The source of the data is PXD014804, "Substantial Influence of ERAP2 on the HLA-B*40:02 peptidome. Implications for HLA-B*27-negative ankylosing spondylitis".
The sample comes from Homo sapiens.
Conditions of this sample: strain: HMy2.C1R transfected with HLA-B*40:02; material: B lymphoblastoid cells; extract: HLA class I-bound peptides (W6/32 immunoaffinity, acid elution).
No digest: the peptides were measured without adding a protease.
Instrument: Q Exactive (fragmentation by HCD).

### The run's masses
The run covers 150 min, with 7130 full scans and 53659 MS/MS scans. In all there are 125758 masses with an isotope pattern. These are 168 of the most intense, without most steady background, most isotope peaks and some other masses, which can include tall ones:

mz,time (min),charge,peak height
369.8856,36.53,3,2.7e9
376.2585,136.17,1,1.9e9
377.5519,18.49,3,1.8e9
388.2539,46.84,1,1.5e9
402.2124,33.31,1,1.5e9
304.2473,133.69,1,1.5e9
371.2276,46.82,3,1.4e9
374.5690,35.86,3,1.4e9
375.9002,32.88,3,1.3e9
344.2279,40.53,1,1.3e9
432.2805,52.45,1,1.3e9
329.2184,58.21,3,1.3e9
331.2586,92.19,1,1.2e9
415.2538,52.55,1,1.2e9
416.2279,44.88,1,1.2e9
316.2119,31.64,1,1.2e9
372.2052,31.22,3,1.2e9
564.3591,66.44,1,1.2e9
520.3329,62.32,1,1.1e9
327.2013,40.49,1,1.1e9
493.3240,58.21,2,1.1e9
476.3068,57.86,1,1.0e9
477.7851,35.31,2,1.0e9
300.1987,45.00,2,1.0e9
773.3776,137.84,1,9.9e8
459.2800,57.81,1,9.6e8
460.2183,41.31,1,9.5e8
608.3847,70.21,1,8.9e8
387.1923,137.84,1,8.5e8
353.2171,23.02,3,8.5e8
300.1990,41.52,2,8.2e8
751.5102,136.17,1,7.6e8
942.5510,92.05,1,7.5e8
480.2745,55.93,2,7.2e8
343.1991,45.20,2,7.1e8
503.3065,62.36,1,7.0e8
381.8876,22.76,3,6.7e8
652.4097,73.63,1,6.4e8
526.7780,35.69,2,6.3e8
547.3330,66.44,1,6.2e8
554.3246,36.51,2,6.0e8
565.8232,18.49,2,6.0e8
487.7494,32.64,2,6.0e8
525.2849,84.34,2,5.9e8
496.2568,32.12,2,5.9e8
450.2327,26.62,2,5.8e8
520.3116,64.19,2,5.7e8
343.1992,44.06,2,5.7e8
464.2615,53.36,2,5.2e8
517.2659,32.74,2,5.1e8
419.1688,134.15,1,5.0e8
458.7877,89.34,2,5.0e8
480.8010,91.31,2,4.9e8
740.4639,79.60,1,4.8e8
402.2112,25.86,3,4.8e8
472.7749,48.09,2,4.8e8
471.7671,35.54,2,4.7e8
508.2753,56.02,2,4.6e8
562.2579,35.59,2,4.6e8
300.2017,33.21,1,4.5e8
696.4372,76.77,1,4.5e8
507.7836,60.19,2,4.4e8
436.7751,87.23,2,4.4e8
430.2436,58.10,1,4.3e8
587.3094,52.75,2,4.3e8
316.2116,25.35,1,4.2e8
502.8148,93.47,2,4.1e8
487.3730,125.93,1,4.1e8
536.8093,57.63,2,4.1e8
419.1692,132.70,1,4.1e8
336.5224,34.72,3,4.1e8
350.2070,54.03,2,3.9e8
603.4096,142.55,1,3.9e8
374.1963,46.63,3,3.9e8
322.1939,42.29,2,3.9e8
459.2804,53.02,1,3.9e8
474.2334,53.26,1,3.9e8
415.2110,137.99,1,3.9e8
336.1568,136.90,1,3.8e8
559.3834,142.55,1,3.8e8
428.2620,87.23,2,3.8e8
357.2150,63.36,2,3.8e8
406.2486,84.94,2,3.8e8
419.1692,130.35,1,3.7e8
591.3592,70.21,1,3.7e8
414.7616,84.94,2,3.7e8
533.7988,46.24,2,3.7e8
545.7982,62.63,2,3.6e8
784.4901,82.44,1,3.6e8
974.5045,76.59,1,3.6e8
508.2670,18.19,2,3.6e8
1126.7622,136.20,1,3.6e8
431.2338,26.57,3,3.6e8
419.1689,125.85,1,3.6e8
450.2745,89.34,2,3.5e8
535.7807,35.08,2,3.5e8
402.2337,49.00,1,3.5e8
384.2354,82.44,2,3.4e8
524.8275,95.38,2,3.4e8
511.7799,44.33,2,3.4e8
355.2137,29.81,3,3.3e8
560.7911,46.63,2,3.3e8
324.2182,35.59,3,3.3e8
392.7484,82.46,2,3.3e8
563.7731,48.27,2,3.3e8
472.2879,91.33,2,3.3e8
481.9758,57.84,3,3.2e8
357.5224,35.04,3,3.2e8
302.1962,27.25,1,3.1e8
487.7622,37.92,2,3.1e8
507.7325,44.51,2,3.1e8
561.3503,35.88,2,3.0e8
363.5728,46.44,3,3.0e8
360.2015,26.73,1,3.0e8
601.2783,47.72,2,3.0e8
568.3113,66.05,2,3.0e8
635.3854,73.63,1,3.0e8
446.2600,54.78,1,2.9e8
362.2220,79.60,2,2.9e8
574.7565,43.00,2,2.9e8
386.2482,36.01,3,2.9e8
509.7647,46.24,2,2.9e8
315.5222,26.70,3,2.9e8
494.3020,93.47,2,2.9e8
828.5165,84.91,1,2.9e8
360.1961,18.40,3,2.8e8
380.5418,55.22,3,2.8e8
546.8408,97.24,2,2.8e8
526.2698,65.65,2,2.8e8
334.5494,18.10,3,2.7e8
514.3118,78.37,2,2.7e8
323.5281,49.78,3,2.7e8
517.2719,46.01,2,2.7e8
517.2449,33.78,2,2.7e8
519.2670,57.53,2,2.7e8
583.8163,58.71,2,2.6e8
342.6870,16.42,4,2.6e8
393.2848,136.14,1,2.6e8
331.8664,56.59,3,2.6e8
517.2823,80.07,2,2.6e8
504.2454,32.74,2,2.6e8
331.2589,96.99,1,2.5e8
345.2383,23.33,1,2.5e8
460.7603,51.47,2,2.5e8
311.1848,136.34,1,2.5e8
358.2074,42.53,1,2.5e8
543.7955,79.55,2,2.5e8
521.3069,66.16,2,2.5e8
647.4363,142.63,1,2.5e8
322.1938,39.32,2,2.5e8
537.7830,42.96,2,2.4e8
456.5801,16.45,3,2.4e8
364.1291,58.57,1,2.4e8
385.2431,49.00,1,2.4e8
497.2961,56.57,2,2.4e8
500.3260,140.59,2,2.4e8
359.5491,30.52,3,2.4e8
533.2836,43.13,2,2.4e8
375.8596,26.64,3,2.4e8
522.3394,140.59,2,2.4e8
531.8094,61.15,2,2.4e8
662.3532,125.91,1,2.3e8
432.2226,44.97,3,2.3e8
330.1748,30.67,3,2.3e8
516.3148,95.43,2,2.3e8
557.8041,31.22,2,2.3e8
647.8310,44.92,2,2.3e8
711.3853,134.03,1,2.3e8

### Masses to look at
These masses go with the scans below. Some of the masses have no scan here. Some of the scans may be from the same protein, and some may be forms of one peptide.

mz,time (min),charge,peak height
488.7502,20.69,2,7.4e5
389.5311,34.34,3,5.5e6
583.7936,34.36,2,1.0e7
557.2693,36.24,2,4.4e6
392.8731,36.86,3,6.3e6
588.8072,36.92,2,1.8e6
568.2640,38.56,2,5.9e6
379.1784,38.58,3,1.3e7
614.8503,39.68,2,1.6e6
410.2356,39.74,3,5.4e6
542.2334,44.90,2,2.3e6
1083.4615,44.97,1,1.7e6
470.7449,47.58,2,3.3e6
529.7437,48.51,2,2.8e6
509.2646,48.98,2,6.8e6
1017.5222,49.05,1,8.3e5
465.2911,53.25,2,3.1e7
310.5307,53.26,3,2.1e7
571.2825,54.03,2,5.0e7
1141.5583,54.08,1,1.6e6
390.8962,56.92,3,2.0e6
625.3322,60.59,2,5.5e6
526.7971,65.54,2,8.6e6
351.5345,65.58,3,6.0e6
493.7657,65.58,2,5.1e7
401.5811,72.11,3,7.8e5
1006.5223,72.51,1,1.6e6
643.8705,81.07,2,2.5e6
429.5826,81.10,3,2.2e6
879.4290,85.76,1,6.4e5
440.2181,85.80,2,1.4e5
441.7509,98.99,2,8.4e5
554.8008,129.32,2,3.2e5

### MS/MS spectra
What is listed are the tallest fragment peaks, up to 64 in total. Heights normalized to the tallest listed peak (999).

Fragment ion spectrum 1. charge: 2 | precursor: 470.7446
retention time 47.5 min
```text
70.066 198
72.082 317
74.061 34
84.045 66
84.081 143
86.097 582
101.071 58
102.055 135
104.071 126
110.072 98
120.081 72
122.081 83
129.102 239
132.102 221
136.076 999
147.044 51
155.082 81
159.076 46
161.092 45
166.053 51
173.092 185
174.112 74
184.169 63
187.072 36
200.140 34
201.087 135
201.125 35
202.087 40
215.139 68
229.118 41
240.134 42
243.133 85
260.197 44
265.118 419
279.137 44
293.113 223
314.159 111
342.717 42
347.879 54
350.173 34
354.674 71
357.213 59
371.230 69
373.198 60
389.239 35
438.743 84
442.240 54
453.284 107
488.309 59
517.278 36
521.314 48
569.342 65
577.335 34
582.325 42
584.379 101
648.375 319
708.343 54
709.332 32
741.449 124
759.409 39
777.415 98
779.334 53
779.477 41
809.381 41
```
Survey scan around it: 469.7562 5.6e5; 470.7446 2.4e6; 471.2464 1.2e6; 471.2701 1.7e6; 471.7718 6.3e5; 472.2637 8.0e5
Proposed sequence: YEAKVAM[+15.9949]L - high, 98%
From: Centrosomal protein POC5 (POC5, Q8NA72)
Ion assignments: 72.082 (immonium V), 84.045 (immonium E-H2O), 84.081 (immonium K-NH3), 86.097 (immonium L/I), 102.055 (immonium E), 132.102 (y1), 136.076 (immonium Y), 173.092 (EA-CO internal), 200.140 (AK internal), 201.087 (EA internal), 215.139 (y2-CH4SO), 265.118 (a2), 279.137 (y2), 293.113 (b2), 350.173 (y3), 438.743 (prec-CH4SO++), 577.335 (y5), 584.379 (y6-CH4SO), 648.375 (y6), 759.409 (y7-H2O), 777.415 (y7), 809.381 (b7)

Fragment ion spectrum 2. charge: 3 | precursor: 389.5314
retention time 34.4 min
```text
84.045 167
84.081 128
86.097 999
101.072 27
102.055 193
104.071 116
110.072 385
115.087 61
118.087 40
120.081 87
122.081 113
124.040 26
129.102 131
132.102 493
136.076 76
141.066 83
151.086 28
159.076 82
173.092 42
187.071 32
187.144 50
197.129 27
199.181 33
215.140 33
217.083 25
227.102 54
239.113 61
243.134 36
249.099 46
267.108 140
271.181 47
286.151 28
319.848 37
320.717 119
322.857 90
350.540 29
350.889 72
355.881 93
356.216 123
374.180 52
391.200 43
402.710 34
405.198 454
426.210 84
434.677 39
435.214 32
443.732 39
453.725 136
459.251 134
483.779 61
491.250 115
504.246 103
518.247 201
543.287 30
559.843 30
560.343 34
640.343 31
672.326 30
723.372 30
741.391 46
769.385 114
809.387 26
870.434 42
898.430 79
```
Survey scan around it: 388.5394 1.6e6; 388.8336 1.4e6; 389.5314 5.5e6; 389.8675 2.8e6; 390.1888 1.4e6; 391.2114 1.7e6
Proposed sequence: HEVGRTEPEL - fairly high, 90%
From: Heme oxygenase 1 (HMOX1, P09601)
Ion assignments: 84.045 (immonium E-H2O), 86.097 (immonium L/I), 102.055 (immonium E), 110.072 (immonium H), 132.102 (y1), 227.102 (EP internal), 239.113 (a2), 243.134 (y2-H2O), 249.099 (b2-H2O), 267.108 (b2), 405.198 (b7++), 453.725 (b8++), 518.247 (b9++), 809.387 (b7)

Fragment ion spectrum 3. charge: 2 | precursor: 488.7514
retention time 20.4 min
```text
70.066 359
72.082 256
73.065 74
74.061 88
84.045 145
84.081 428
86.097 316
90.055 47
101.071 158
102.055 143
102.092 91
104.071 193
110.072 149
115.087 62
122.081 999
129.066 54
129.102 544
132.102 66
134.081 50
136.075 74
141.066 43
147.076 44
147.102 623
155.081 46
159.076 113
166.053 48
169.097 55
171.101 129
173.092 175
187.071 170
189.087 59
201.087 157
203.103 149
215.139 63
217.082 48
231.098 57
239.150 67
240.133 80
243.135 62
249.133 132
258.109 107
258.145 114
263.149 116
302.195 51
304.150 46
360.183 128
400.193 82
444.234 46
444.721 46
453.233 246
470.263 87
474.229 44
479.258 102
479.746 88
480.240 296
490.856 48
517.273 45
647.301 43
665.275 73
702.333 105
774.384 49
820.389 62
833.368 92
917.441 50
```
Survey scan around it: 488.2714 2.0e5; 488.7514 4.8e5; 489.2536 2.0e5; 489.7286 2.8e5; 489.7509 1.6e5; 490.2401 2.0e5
Proposed sequence: RENYRPAA - medium, 80%
From: Dynein axonemal heavy chain 17 (DNAH17, Q9UFH2), if the peptide is right
Ion assignments: 70.066 (immonium P), 84.045 (immonium E-H2O), 90.055 (y1), 102.055 (immonium E), 136.075 (immonium Y), 240.133 (y3-H2O), 258.145 (y3), 360.183 (b5++), 400.193 (b3), 444.234 (b7++), 479.746 (prec-H2O++), 480.240 (prec-NH3++), 702.333 (b5-NH3), 820.389 (y7)

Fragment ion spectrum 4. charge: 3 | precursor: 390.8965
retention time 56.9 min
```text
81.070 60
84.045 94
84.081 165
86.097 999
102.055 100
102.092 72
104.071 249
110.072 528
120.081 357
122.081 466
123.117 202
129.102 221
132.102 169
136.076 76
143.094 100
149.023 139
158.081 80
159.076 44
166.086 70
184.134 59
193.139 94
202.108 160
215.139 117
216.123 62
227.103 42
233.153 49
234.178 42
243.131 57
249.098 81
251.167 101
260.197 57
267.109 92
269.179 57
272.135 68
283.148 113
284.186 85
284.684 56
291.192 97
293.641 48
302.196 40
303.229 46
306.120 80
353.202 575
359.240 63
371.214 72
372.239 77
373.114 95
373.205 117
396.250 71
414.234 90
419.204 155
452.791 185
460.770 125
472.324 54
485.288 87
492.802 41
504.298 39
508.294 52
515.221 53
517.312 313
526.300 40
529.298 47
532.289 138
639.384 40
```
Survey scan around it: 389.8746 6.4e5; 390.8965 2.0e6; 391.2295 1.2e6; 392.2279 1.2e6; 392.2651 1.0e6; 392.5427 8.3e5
Proposed sequence: HEYRLLARL - high, 99%
From: Zinc finger protein RFP (TRIM27, P14373)
Ion assignments: 84.045 (immonium E-H2O), 86.097 (immonium L/I), 102.055 (immonium E), 110.072 (immonium H), 132.102 (y1), 136.076 (immonium Y), 249.098 (b2-H2O), 267.109 (b2), 293.641 (b4++), 302.196 (y7+++), 359.240 (y3), 452.791 (y7++), 472.324 (y4), 517.312 (y8++)

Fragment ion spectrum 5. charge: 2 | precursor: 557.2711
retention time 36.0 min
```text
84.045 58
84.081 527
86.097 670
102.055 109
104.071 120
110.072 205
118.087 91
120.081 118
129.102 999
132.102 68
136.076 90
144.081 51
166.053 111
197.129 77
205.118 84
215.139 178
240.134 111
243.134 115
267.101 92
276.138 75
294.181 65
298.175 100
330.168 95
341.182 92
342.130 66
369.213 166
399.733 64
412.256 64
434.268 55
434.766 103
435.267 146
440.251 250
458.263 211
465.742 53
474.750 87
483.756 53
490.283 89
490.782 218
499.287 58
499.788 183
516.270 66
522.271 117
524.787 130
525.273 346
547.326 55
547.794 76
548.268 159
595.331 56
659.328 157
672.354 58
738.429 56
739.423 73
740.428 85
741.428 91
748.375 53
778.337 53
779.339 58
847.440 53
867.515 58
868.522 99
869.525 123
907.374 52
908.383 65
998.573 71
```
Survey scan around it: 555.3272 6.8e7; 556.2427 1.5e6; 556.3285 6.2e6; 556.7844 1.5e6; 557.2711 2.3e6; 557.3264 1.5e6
Proposed sequence: [-17.0265]-QETLHRVTM[+15.9949] - high, 99%
From: Dynein axonemal heavy chain 17 (DNAH17, Q9UFH2)
Ion assignments: 84.045 (a1), 86.097 (immonium L/I), 102.055 (immonium E), 110.072 (immonium H), 166.053 (y1), 267.101 (y2), 330.168 (y5++), 342.130 (b3), 465.742 (b8-H2O++), 474.750 (b8++), 522.271 (y4), 525.273 (prec-CH4SO++), 548.268 (prec-H2O++), 595.331 (y5-CH4SO), 659.328 (y5), 748.375 (b6), 847.440 (b7)

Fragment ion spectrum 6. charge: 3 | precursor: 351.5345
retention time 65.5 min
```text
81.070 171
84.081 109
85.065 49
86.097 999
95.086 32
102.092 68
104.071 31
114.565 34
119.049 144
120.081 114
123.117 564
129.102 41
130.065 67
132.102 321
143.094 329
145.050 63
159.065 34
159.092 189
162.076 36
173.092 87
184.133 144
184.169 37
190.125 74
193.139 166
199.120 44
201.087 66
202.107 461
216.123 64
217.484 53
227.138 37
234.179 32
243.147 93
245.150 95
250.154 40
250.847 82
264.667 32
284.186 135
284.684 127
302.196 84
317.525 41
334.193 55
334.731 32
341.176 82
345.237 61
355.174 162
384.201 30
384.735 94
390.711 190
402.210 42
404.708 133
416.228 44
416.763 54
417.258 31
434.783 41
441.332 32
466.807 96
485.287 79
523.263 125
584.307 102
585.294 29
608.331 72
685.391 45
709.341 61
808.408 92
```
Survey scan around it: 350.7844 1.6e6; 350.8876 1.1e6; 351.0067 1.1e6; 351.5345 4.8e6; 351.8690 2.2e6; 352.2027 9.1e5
Proposed sequence: AEKGHWVIL - high, 99%
From: Dynein axonemal heavy chain 17 (DNAH17, Q9UFH2)
Ion assignments: 84.081 (immonium K-NH3), 86.097 (immonium L/I), 132.102 (y1), 159.092 (immonium W), 173.092 (a2), 201.087 (b2), 355.174 (b6++), 404.708 (b7++), 523.263 (b5), 709.341 (b6), 808.408 (b7)

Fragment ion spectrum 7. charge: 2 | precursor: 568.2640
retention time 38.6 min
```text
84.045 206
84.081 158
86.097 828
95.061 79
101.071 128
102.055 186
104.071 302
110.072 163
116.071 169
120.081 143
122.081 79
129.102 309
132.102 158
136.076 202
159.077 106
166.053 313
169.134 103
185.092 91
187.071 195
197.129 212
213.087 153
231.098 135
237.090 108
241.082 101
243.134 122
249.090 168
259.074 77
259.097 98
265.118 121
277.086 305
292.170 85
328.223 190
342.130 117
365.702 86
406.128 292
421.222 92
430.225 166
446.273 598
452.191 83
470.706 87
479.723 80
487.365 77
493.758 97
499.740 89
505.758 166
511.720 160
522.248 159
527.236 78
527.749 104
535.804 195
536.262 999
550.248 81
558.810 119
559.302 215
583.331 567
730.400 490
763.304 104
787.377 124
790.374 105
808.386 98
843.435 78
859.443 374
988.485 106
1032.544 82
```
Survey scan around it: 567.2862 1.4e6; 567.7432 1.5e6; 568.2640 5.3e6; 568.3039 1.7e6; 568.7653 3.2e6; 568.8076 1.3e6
Proposed sequence: M[+15.9949]EEFHGRTL - high, 99%
From: Protein cereblon (CRBN, Q96SW2)
Ion assignments: 84.045 (immonium E-H2O), 86.097 (immonium L/I), 102.055 (immonium E), 110.072 (immonium H), 120.081 (immonium F), 132.102 (y1), 213.087 (b2-CH4SO), 249.090 (a2), 259.074 (b2-H2O), 277.086 (b2), 292.170 (y5++), 342.130 (b3-CH4SO), 365.702 (y6++), 406.128 (b3), 421.222 (y7-H2O++), 430.225 (y7++), 446.273 (y4), 452.191 (b7++), 536.262 (prec-CH4SO++), 583.331 (y5), 730.400 (y6), 859.443 (y7), 988.485 (y8)

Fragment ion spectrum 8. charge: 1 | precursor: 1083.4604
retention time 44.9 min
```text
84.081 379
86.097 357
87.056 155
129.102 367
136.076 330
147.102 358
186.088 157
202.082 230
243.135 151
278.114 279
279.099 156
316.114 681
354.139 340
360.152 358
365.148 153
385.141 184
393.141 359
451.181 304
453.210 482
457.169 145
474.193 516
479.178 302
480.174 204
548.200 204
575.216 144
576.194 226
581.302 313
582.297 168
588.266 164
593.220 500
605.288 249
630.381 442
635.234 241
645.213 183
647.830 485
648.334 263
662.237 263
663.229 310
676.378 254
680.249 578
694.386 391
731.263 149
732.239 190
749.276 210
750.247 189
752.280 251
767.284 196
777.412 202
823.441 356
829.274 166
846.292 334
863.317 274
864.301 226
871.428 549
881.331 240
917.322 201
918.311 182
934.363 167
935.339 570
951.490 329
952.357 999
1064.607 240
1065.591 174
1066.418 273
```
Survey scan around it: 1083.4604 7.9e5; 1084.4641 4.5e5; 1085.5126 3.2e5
Proposed sequence: AEDYNSSNAL - high, 99%
From: Serine/threonine-protein kinase PAK 1 (PAK1, Q13153)
Ion assignments: 86.097 (immonium L/I), 87.056 (immonium N), 136.076 (immonium Y), 316.114 (b3), 360.152 (SSNA internal), 365.148 (YNS internal), 393.141 (DYN internal), 451.181 (a4), 479.178 (b4), 480.174 (DYNS internal), 575.216 (b5-H2O), 576.194 (b5-NH3), 588.266 (y6-NH3), 593.220 (b5), 605.288 (y6), 662.237 (b6-H2O), 663.229 (b6-NH3), 680.249 (b6), 749.276 (b7-H2O), 767.284 (b7), 863.317 (b8-H2O), 864.301 (b8-NH3), 881.331 (b8), 935.339 (b9-NH3), 952.357 (b9)

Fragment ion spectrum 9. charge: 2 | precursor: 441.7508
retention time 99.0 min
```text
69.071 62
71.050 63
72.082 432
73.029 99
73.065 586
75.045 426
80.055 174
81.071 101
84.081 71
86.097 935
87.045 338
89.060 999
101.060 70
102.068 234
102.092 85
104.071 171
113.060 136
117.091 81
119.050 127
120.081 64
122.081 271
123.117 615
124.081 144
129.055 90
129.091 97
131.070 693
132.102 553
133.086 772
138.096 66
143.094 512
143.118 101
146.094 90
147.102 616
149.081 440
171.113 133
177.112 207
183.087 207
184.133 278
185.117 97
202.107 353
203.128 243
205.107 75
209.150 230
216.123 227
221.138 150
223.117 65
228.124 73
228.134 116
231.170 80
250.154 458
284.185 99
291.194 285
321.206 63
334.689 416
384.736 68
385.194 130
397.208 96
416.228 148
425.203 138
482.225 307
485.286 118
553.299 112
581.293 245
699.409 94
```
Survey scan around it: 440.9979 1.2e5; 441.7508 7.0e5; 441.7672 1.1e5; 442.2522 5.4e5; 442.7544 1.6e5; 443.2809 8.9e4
Proposed sequence: [-17.0265]-QEALGVAVI - high, 98%
From: Thymidine kinase, cytosolic (TK1, P04183)
Ion assignments: 72.082 (immonium V), 86.097 (immonium L/I), 132.102 (y1), 231.170 (y2), 397.208 (a4), 425.203 (b4), 482.225 (b5), 553.299 (a6), 581.293 (b6)

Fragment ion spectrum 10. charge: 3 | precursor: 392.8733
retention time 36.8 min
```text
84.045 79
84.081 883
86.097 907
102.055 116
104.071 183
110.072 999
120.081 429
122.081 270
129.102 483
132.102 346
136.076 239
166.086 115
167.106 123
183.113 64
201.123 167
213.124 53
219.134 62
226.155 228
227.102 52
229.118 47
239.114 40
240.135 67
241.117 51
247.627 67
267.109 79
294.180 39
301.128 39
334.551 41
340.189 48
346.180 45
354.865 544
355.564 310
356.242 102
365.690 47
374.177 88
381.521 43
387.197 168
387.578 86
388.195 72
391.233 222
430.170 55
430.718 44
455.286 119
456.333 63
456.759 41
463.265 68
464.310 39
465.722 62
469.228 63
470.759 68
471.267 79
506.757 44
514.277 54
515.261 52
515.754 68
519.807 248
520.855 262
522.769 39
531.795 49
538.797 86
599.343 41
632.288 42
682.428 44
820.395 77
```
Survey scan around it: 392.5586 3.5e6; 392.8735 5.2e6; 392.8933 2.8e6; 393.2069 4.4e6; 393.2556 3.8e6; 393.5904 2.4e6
Proposed sequence: KEVEYHPKF - high, 99%
From: Dynein axonemal heavy chain 17 (DNAH17, Q9UFH2)
Ion assignments: 84.045 (immonium E-H2O), 84.081 (immonium K-NH3), 102.055 (immonium E), 110.072 (immonium H), 120.081 (immonium F), 136.076 (immonium Y), 166.086 (y1), 240.135 (b2-H2O), 241.117 (b2-NH3), 294.180 (y2), 340.189 (b3-NH3), 346.180 (y5++), 387.197 (prec-NH3+++), 391.233 (y3), 430.170 (EYH internal), 469.228 (b4-NH3), 515.754 (y8-H2O++), 632.288 (b5-NH3), 820.395 (y6)

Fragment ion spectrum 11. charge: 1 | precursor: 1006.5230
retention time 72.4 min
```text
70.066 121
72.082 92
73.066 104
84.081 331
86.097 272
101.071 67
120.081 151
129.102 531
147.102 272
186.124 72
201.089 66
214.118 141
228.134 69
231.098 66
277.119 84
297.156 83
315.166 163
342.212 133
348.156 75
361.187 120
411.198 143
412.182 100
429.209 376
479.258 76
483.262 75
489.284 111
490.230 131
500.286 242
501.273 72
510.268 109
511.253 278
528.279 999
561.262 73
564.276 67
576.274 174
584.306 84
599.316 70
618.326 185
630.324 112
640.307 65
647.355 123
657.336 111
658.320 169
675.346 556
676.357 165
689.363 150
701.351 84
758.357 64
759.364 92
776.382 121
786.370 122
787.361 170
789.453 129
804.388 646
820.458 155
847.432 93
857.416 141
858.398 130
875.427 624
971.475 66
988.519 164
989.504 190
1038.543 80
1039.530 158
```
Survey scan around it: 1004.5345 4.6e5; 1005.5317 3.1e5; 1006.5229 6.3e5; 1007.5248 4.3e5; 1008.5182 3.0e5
Proposed sequence: GEKNVFEAL - high, 99%
From: Lanosterol 14-alpha demethylase (CYP51A1, Q16850)
Ion assignments: 72.082 (immonium V), 84.081 (immonium K-NH3), 86.097 (immonium L/I), 120.081 (immonium F), 186.124 (NV-CO internal), 201.089 (EA internal), 214.118 (NV internal), 277.119 (FE internal), 315.166 (b3), 342.212 (KNV internal), 348.156 (FEA internal), 361.187 (NVF internal), 411.198 (b4-H2O), 412.182 (b4-NH3), 429.209 (b4), 489.284 (KNVF internal), 490.230 (NVFE internal), 500.286 (a5), 510.268 (b5-H2O), 511.253 (b5-NH3), 528.279 (b5), 647.355 (a6), 657.336 (b6-H2O), 658.320 (b6-NH3), 675.346 (b6), 787.361 (b7-NH3), 804.388 (b7), 820.458 (y7), 847.432 (a8), 857.416 (b8-H2O), 858.398 (b8-NH3), 875.427 (b8), 988.519 (prec-H2O), 989.504 (prec-NH3)

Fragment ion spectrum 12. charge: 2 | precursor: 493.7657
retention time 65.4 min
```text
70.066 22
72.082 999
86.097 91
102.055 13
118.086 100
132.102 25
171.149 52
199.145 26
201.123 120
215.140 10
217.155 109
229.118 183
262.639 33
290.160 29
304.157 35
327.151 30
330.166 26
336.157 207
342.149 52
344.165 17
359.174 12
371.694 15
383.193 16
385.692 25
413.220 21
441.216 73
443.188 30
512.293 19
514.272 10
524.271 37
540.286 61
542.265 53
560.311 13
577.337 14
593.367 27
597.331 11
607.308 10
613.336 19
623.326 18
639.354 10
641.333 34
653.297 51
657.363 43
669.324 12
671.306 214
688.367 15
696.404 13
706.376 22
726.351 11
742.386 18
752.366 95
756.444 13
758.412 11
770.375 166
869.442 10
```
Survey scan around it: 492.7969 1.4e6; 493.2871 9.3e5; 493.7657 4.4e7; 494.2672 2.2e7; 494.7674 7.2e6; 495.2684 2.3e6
Proposed sequence: VETPPM[+15.9949]VVV - high, 99%
From: Large ribosomal subunit protein uL3 (RPL3, P39023)
Ion assignments: 70.066 (immonium P), 72.082 (immonium V), 102.055 (immonium E), 118.086 (y1), 199.145 (y2-H2O), 201.123 (a2), 217.155 (y2), 229.118 (b2), 330.166 (b3), 342.149 (PPM[+15.9949] internal), 344.165 (PM[+15.9949]V internal), 441.216 (PPM[+15.9949]V internal), 524.271 (b5), 540.286 (PPM[+15.9949]VV internal), 560.311 (y5), 593.367 (y6-CH4SO), 607.308 (b6-CH4SO), 653.297 (b6-H2O), 657.363 (y6), 671.306 (b6), 706.376 (b7-CH4SO), 752.366 (b7-H2O), 758.412 (y7), 770.375 (b7), 869.442 (b8)

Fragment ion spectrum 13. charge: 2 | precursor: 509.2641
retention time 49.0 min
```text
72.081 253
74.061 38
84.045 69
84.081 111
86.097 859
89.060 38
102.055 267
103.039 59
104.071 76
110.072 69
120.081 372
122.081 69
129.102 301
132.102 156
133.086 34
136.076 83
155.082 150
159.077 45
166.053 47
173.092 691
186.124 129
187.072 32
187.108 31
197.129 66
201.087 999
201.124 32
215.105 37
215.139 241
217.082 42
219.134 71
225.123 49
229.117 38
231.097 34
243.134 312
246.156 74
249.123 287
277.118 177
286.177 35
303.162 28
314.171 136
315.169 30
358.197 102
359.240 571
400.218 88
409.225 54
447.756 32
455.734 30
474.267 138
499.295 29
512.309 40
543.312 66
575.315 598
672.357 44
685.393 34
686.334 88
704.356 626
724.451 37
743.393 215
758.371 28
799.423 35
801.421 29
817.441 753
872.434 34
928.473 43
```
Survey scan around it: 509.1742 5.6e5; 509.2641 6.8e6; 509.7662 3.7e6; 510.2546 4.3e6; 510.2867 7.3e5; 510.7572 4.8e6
Proposed sequence: AELETDIRA - high, 99%
From: Pre-mRNA-processing factor 6 (PRPF6, O94906)
Ion assignments: 74.061 (immonium T), 84.045 (immonium E-H2O), 86.097 (immonium L/I), 102.055 (immonium E), 173.092 (a2), 201.087 (b2), 201.124 (DI-CO internal), 215.139 (EL-CO internal), 217.082 (TD internal), 225.123 (EL-H2O internal), 229.117 (DI internal), 231.097 (ET internal), 243.134 (EL internal), 246.156 (y2), 286.177 (a3), 314.171 (b3), 359.240 (y3), 400.218 (y7-H2O++), 409.225 (y7++), 455.734 (b8-H2O++), 474.267 (y4), 575.315 (y5), 704.356 (y6), 817.441 (y7), 928.473 (b8)

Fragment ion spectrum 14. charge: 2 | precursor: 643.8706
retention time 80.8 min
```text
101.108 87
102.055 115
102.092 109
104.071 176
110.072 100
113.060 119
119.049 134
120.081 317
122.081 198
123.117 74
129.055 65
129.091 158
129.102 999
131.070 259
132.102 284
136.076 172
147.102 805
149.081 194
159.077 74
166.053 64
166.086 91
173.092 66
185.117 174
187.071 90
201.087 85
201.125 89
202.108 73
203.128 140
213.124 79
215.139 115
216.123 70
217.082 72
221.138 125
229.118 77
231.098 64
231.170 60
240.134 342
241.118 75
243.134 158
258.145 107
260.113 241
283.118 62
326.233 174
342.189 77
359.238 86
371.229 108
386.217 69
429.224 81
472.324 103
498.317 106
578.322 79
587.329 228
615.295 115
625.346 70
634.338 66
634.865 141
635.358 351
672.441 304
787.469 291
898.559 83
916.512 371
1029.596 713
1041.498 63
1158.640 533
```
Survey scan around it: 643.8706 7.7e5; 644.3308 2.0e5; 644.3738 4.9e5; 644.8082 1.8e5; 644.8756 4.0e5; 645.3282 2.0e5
Proposed sequence: KELEDSLLARL - high, 99%
From: Dynein axonemal heavy chain 17 (DNAH17, Q9UFH2)
Ion assignments: 101.108 (a1), 102.055 (immonium E), 132.102 (y1), 240.134 (b2-H2O), 241.118 (b2-NH3), 258.145 (b2), 359.238 (y3), 371.229 (b3), 472.324 (y4), 578.322 (b10++), 615.295 (b5), 634.865 (prec-H2O++), 635.358 (prec-NH3++), 672.441 (y6), 787.469 (y7), 916.512 (y8), 1029.596 (y9), 1158.640 (y10)

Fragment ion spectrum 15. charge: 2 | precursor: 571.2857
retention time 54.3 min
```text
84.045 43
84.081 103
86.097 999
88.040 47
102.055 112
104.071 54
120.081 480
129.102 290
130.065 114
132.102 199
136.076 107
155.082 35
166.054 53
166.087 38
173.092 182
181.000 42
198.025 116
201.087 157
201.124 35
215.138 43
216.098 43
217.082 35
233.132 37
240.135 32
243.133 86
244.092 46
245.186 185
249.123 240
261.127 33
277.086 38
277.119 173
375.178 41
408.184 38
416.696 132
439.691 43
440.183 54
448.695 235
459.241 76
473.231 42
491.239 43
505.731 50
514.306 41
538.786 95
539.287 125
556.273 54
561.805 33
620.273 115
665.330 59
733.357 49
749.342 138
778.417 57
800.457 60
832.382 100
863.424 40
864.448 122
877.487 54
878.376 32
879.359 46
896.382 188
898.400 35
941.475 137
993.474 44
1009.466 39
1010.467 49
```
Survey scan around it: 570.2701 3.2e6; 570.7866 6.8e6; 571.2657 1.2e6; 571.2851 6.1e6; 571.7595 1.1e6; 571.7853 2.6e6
Proposed sequence: AEYIRTEM[+15.9949]L - fairly high, 90%
From: Dynein axonemal heavy chain 17 (DNAH17, Q9UFH2)
Ion assignments: 84.045 (immonium E-H2O), 86.097 (immonium L/I), 102.055 (immonium E), 132.102 (y1), 136.076 (immonium Y), 173.092 (a2), 201.087 (b2), 215.138 (y2-CH4SO), 261.127 (y2-H2O), 408.184 (y3), 505.731 (b8++), 539.287 (prec-CH4SO++), 665.330 (y5), 778.417 (y6), 863.424 (b7), 941.475 (y7), 1010.467 (b8)

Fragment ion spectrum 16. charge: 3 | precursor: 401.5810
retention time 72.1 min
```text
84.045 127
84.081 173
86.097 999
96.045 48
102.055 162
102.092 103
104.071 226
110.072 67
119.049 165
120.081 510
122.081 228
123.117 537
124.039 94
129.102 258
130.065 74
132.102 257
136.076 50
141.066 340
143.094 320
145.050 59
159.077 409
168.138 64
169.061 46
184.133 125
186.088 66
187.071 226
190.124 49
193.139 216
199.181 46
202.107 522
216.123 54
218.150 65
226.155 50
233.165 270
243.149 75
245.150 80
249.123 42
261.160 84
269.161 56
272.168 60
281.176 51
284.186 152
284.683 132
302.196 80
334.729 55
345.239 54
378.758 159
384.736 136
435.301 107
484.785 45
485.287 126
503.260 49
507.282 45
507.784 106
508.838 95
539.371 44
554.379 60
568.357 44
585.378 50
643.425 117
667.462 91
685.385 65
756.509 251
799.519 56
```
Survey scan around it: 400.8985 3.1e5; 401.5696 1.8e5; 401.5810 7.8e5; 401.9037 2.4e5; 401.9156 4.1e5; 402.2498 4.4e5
Proposed sequence: GEFIIGRVIKA - fairly high, 95%
From: LIM and senescent cell antigen-like-containing domain protein 1 (LIMS1, P48059) (or a close relative)
Ion assignments: 84.045 (immonium E-H2O), 84.081 (immonium K-NH3), 86.097 (immonium L/I), 102.055 (immonium E), 120.081 (immonium F), 159.077 (a2), 169.061 (b2-H2O), 187.071 (b2), 218.150 (y2), 378.758 (y7++), 435.301 (y8++), 484.785 (b9-NH3++), 508.838 (y9++), 643.425 (y6), 756.509 (y7)

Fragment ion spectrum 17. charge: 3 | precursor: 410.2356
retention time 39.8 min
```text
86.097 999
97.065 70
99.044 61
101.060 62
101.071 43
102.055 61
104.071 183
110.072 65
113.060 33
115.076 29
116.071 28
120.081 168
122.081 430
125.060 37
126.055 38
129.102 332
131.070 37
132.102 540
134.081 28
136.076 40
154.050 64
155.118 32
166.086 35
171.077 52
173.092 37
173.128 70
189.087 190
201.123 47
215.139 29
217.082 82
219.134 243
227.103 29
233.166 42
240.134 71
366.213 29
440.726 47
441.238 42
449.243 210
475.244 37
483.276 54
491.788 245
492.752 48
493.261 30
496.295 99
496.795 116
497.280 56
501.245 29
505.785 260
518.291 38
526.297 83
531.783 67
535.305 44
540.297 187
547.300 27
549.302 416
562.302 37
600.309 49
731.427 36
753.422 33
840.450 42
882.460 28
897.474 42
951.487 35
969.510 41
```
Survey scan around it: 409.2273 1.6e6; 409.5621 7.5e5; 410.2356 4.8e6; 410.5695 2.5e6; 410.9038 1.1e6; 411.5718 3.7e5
Proposed sequence: KEKERPEISL - fairly high, 90%
From: Serine/threonine-protein kinase PAK 1 (PAK1, Q13153) (or a close relative)
Ion assignments: 86.097 (immonium L/I), 102.055 (immonium E), 132.102 (y1), 201.123 (y2-H2O), 219.134 (y2), 227.103 (PE internal), 240.134 (b2-H2O), 440.726 (b7-NH3++), 449.243 (b7++), 505.785 (b8++), 549.302 (b9++), 897.474 (b7)

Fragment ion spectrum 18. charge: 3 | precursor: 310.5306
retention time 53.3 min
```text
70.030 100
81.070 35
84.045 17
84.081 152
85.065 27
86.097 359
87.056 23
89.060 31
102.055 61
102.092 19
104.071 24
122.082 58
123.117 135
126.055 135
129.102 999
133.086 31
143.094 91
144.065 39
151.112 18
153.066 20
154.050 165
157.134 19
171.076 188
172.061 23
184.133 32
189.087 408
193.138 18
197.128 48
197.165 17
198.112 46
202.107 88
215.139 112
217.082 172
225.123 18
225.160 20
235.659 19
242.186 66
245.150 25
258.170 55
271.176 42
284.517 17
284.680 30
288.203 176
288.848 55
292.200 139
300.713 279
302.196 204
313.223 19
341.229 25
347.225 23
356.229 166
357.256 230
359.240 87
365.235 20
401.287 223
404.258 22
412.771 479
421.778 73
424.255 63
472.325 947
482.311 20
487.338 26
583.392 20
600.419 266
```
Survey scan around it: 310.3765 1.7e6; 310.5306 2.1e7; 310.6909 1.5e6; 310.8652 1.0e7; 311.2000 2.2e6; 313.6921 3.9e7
Proposed sequence: SELKAIRL - high, 99%
From: Dynein axonemal heavy chain 17 (DNAH17, Q9UFH2)
Ion assignments: 84.045 (immonium E-H2O), 84.081 (immonium K-NH3), 86.097 (immonium L/I), 102.055 (immonium E), 189.087 (a2), 217.082 (b2), 242.186 (LK internal), 271.176 (y2-NH3), 288.203 (y2), 292.200 (y5-NH3++), 300.713 (y5++), 313.223 (LKA internal), 341.229 (AIR internal), 357.256 (y6++), 401.287 (y3), 412.771 (y7-H2O++), 421.778 (y7++), 472.325 (y4), 583.392 (y5-NH3), 600.419 (y5)

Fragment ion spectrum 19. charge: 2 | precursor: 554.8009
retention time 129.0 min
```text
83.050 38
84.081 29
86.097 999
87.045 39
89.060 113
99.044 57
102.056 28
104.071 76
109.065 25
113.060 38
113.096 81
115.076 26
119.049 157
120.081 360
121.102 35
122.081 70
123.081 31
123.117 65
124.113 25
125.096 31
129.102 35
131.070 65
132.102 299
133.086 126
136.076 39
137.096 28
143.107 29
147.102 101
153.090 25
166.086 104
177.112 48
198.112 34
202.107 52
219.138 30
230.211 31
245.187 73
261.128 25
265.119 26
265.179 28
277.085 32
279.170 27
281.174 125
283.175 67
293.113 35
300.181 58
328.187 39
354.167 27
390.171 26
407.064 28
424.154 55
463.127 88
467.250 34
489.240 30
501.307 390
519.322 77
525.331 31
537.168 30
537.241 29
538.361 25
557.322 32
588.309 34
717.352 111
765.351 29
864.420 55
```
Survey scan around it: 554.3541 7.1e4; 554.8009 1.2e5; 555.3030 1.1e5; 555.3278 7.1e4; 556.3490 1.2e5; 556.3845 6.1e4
Proposed sequence: VDILM[+15.9949]EFLL - high, 98%
From: Cytochrome b-c1 complex subunit 2, mitochondrial (UQCRC2, P22695)
Ion assignments: 86.097 (immonium L/I), 102.056 (immonium E), 120.081 (immonium F), 132.102 (y1), 245.187 (y2), 328.187 (b3), 390.171 (LM[+15.9949]E internal), 424.154 (M[+15.9949]EF internal), 489.240 (DILM[+15.9949] internal), 537.241 (LM[+15.9949]EF internal), 588.309 (b5), 717.352 (b6), 864.420 (b7)

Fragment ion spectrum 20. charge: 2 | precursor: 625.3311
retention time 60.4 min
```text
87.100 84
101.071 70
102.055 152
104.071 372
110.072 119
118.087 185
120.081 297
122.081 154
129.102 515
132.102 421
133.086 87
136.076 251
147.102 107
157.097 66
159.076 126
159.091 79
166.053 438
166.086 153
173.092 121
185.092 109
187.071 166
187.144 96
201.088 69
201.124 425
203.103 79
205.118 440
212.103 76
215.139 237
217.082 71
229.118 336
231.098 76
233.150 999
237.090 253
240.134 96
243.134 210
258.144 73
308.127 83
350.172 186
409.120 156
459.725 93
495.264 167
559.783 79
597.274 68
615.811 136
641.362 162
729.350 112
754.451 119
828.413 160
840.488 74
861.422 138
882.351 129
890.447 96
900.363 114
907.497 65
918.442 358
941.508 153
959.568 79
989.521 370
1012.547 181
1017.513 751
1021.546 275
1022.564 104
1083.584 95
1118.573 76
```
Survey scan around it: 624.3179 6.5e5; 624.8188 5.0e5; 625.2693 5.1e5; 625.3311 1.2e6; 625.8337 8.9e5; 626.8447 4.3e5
Proposed sequence: VENFRSQGVTL - high, 99%
From: Dynein axonemal heavy chain 17 (DNAH17, Q9UFH2)
Ion assignments: 101.071 (immonium Q), 102.055 (immonium E), 120.081 (immonium F), 132.102 (y1), 201.124 (a2), 215.139 (y2-H2O), 229.118 (b2), 233.150 (y2), 240.134 (GVT-H2O internal), 258.144 (GVT internal), 459.725 (b8++), 559.783 (b10++), 861.422 (b7), 890.447 (a8), 907.497 (y8), 918.442 (b8), 989.521 (a9), 1017.513 (b9), 1021.546 (y9)

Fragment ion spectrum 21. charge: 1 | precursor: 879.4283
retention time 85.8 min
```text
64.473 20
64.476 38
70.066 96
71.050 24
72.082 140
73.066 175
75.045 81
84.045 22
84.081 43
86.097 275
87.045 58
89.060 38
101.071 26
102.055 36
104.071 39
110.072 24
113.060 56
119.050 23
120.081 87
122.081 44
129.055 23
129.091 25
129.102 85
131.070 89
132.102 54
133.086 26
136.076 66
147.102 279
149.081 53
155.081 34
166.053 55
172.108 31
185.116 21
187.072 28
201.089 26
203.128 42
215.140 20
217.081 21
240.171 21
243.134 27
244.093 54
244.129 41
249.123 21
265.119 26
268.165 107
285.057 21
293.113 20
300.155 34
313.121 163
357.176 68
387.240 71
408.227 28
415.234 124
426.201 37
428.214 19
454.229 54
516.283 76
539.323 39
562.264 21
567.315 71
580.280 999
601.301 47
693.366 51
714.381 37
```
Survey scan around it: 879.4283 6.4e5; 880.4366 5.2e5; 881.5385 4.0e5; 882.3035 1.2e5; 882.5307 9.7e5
Proposed sequence: GEIPGLFM[+15.9949] - high, 99%
From: Dynein axonemal heavy chain 17 (DNAH17, Q9UFH2)
Ion assignments: 70.066 (immonium P), 84.045 (immonium E-H2O), 86.097 (immonium L/I), 102.055 (immonium E), 120.081 (immonium F), 155.081 (PG internal), 166.053 (y1), 187.072 (b2), 215.140 (EI-CO internal), 243.134 (EI internal), 249.123 (y2-CH4SO), 268.165 (IPG internal), 300.155 (b3), 313.121 (y2), 415.234 (PGLF internal), 426.201 (y3), 454.229 (b5), 516.283 (y5-CH4SO), 567.315 (b6), 580.280 (y5), 693.366 (y6), 714.381 (b7)

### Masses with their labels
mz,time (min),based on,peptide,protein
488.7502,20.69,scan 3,RENYRPAA (uncertain),"DNAH17, if the peptide is right"
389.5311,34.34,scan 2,HEVGRTEPEL,HMOX1
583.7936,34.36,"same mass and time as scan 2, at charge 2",HEVGRTEPEL,HMOX1
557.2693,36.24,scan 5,[-17.0265]-QETLHRVTM[+15.9949],DNAH17
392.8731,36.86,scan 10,KEVEYHPKF,DNAH17
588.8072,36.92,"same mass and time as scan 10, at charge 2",KEVEYHPKF,DNAH17
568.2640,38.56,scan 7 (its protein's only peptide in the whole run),M[+15.9949]EEFHGRTL,CRBN (rests on one peptide)
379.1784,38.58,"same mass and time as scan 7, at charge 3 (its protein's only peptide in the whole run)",M[+15.9949]EEFHGRTL,CRBN (rests on one peptide)
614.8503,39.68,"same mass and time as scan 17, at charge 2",KEKERPEISL,PAK1 (or a close relative)
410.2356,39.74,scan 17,KEKERPEISL,PAK1 (or a close relative)
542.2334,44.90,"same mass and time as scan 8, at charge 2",AEDYNSSNAL,PAK1
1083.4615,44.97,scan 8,AEDYNSSNAL,PAK1
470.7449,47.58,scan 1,YEAKVAM[+15.9949]L,POC5
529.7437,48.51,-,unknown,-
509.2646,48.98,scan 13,AELETDIRA,PRPF6
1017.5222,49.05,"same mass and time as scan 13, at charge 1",AELETDIRA,PRPF6
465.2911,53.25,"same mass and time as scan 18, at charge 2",SELKAIRL,DNAH17
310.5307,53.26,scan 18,SELKAIRL,DNAH17
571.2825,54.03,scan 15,AEYIRTEM[+15.9949]L,DNAH17
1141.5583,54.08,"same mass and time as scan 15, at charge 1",AEYIRTEM[+15.9949]L,DNAH17
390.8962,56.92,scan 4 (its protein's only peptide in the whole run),HEYRLLARL,TRIM27 (rests on one peptide)
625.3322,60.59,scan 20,VENFRSQGVTL,DNAH17
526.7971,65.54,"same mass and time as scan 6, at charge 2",AEKGHWVIL,DNAH17
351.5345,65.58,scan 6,AEKGHWVIL,DNAH17
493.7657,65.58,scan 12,VETPPM[+15.9949]VVV,RPL3
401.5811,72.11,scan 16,GEFIIGRVIKA,LIMS1 (or a close relative)
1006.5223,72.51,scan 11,GEKNVFEAL,CYP51A1
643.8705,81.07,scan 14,KELEDSLLARL,DNAH17
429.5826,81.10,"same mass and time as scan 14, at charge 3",KELEDSLLARL,DNAH17
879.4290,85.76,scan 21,GEIPGLFM[+15.9949],DNAH17
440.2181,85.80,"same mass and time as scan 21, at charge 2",GEIPGLFM[+15.9949],DNAH17
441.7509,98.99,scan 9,[-17.0265]-QEALGVAVI,TK1
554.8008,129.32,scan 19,VDILM[+15.9949]EFLL,UQCRC2

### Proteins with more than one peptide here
- Scans 5, 6, 10, 14, 15, 18, 20 and 21: 8 peptides of Dynein axonemal heavy chain 17 (DNAH17, Q9UFH2). These scans cover residues 2702-2710, 2879-2886, 3342-3352, 3458-3465, 3517-3525, 3593-3603, 3926-3934 and 4108-4116 of its 4462 residues. Scan 3 may belong here too.
- Scans 8 and 17: 2 peptides of Serine/threonine-protein kinase PAK 1 (PAK1, Q13153). These scans cover residues 68-77 and 150-159 of its 545 residues. 1 of the peptides could also come from a close relative.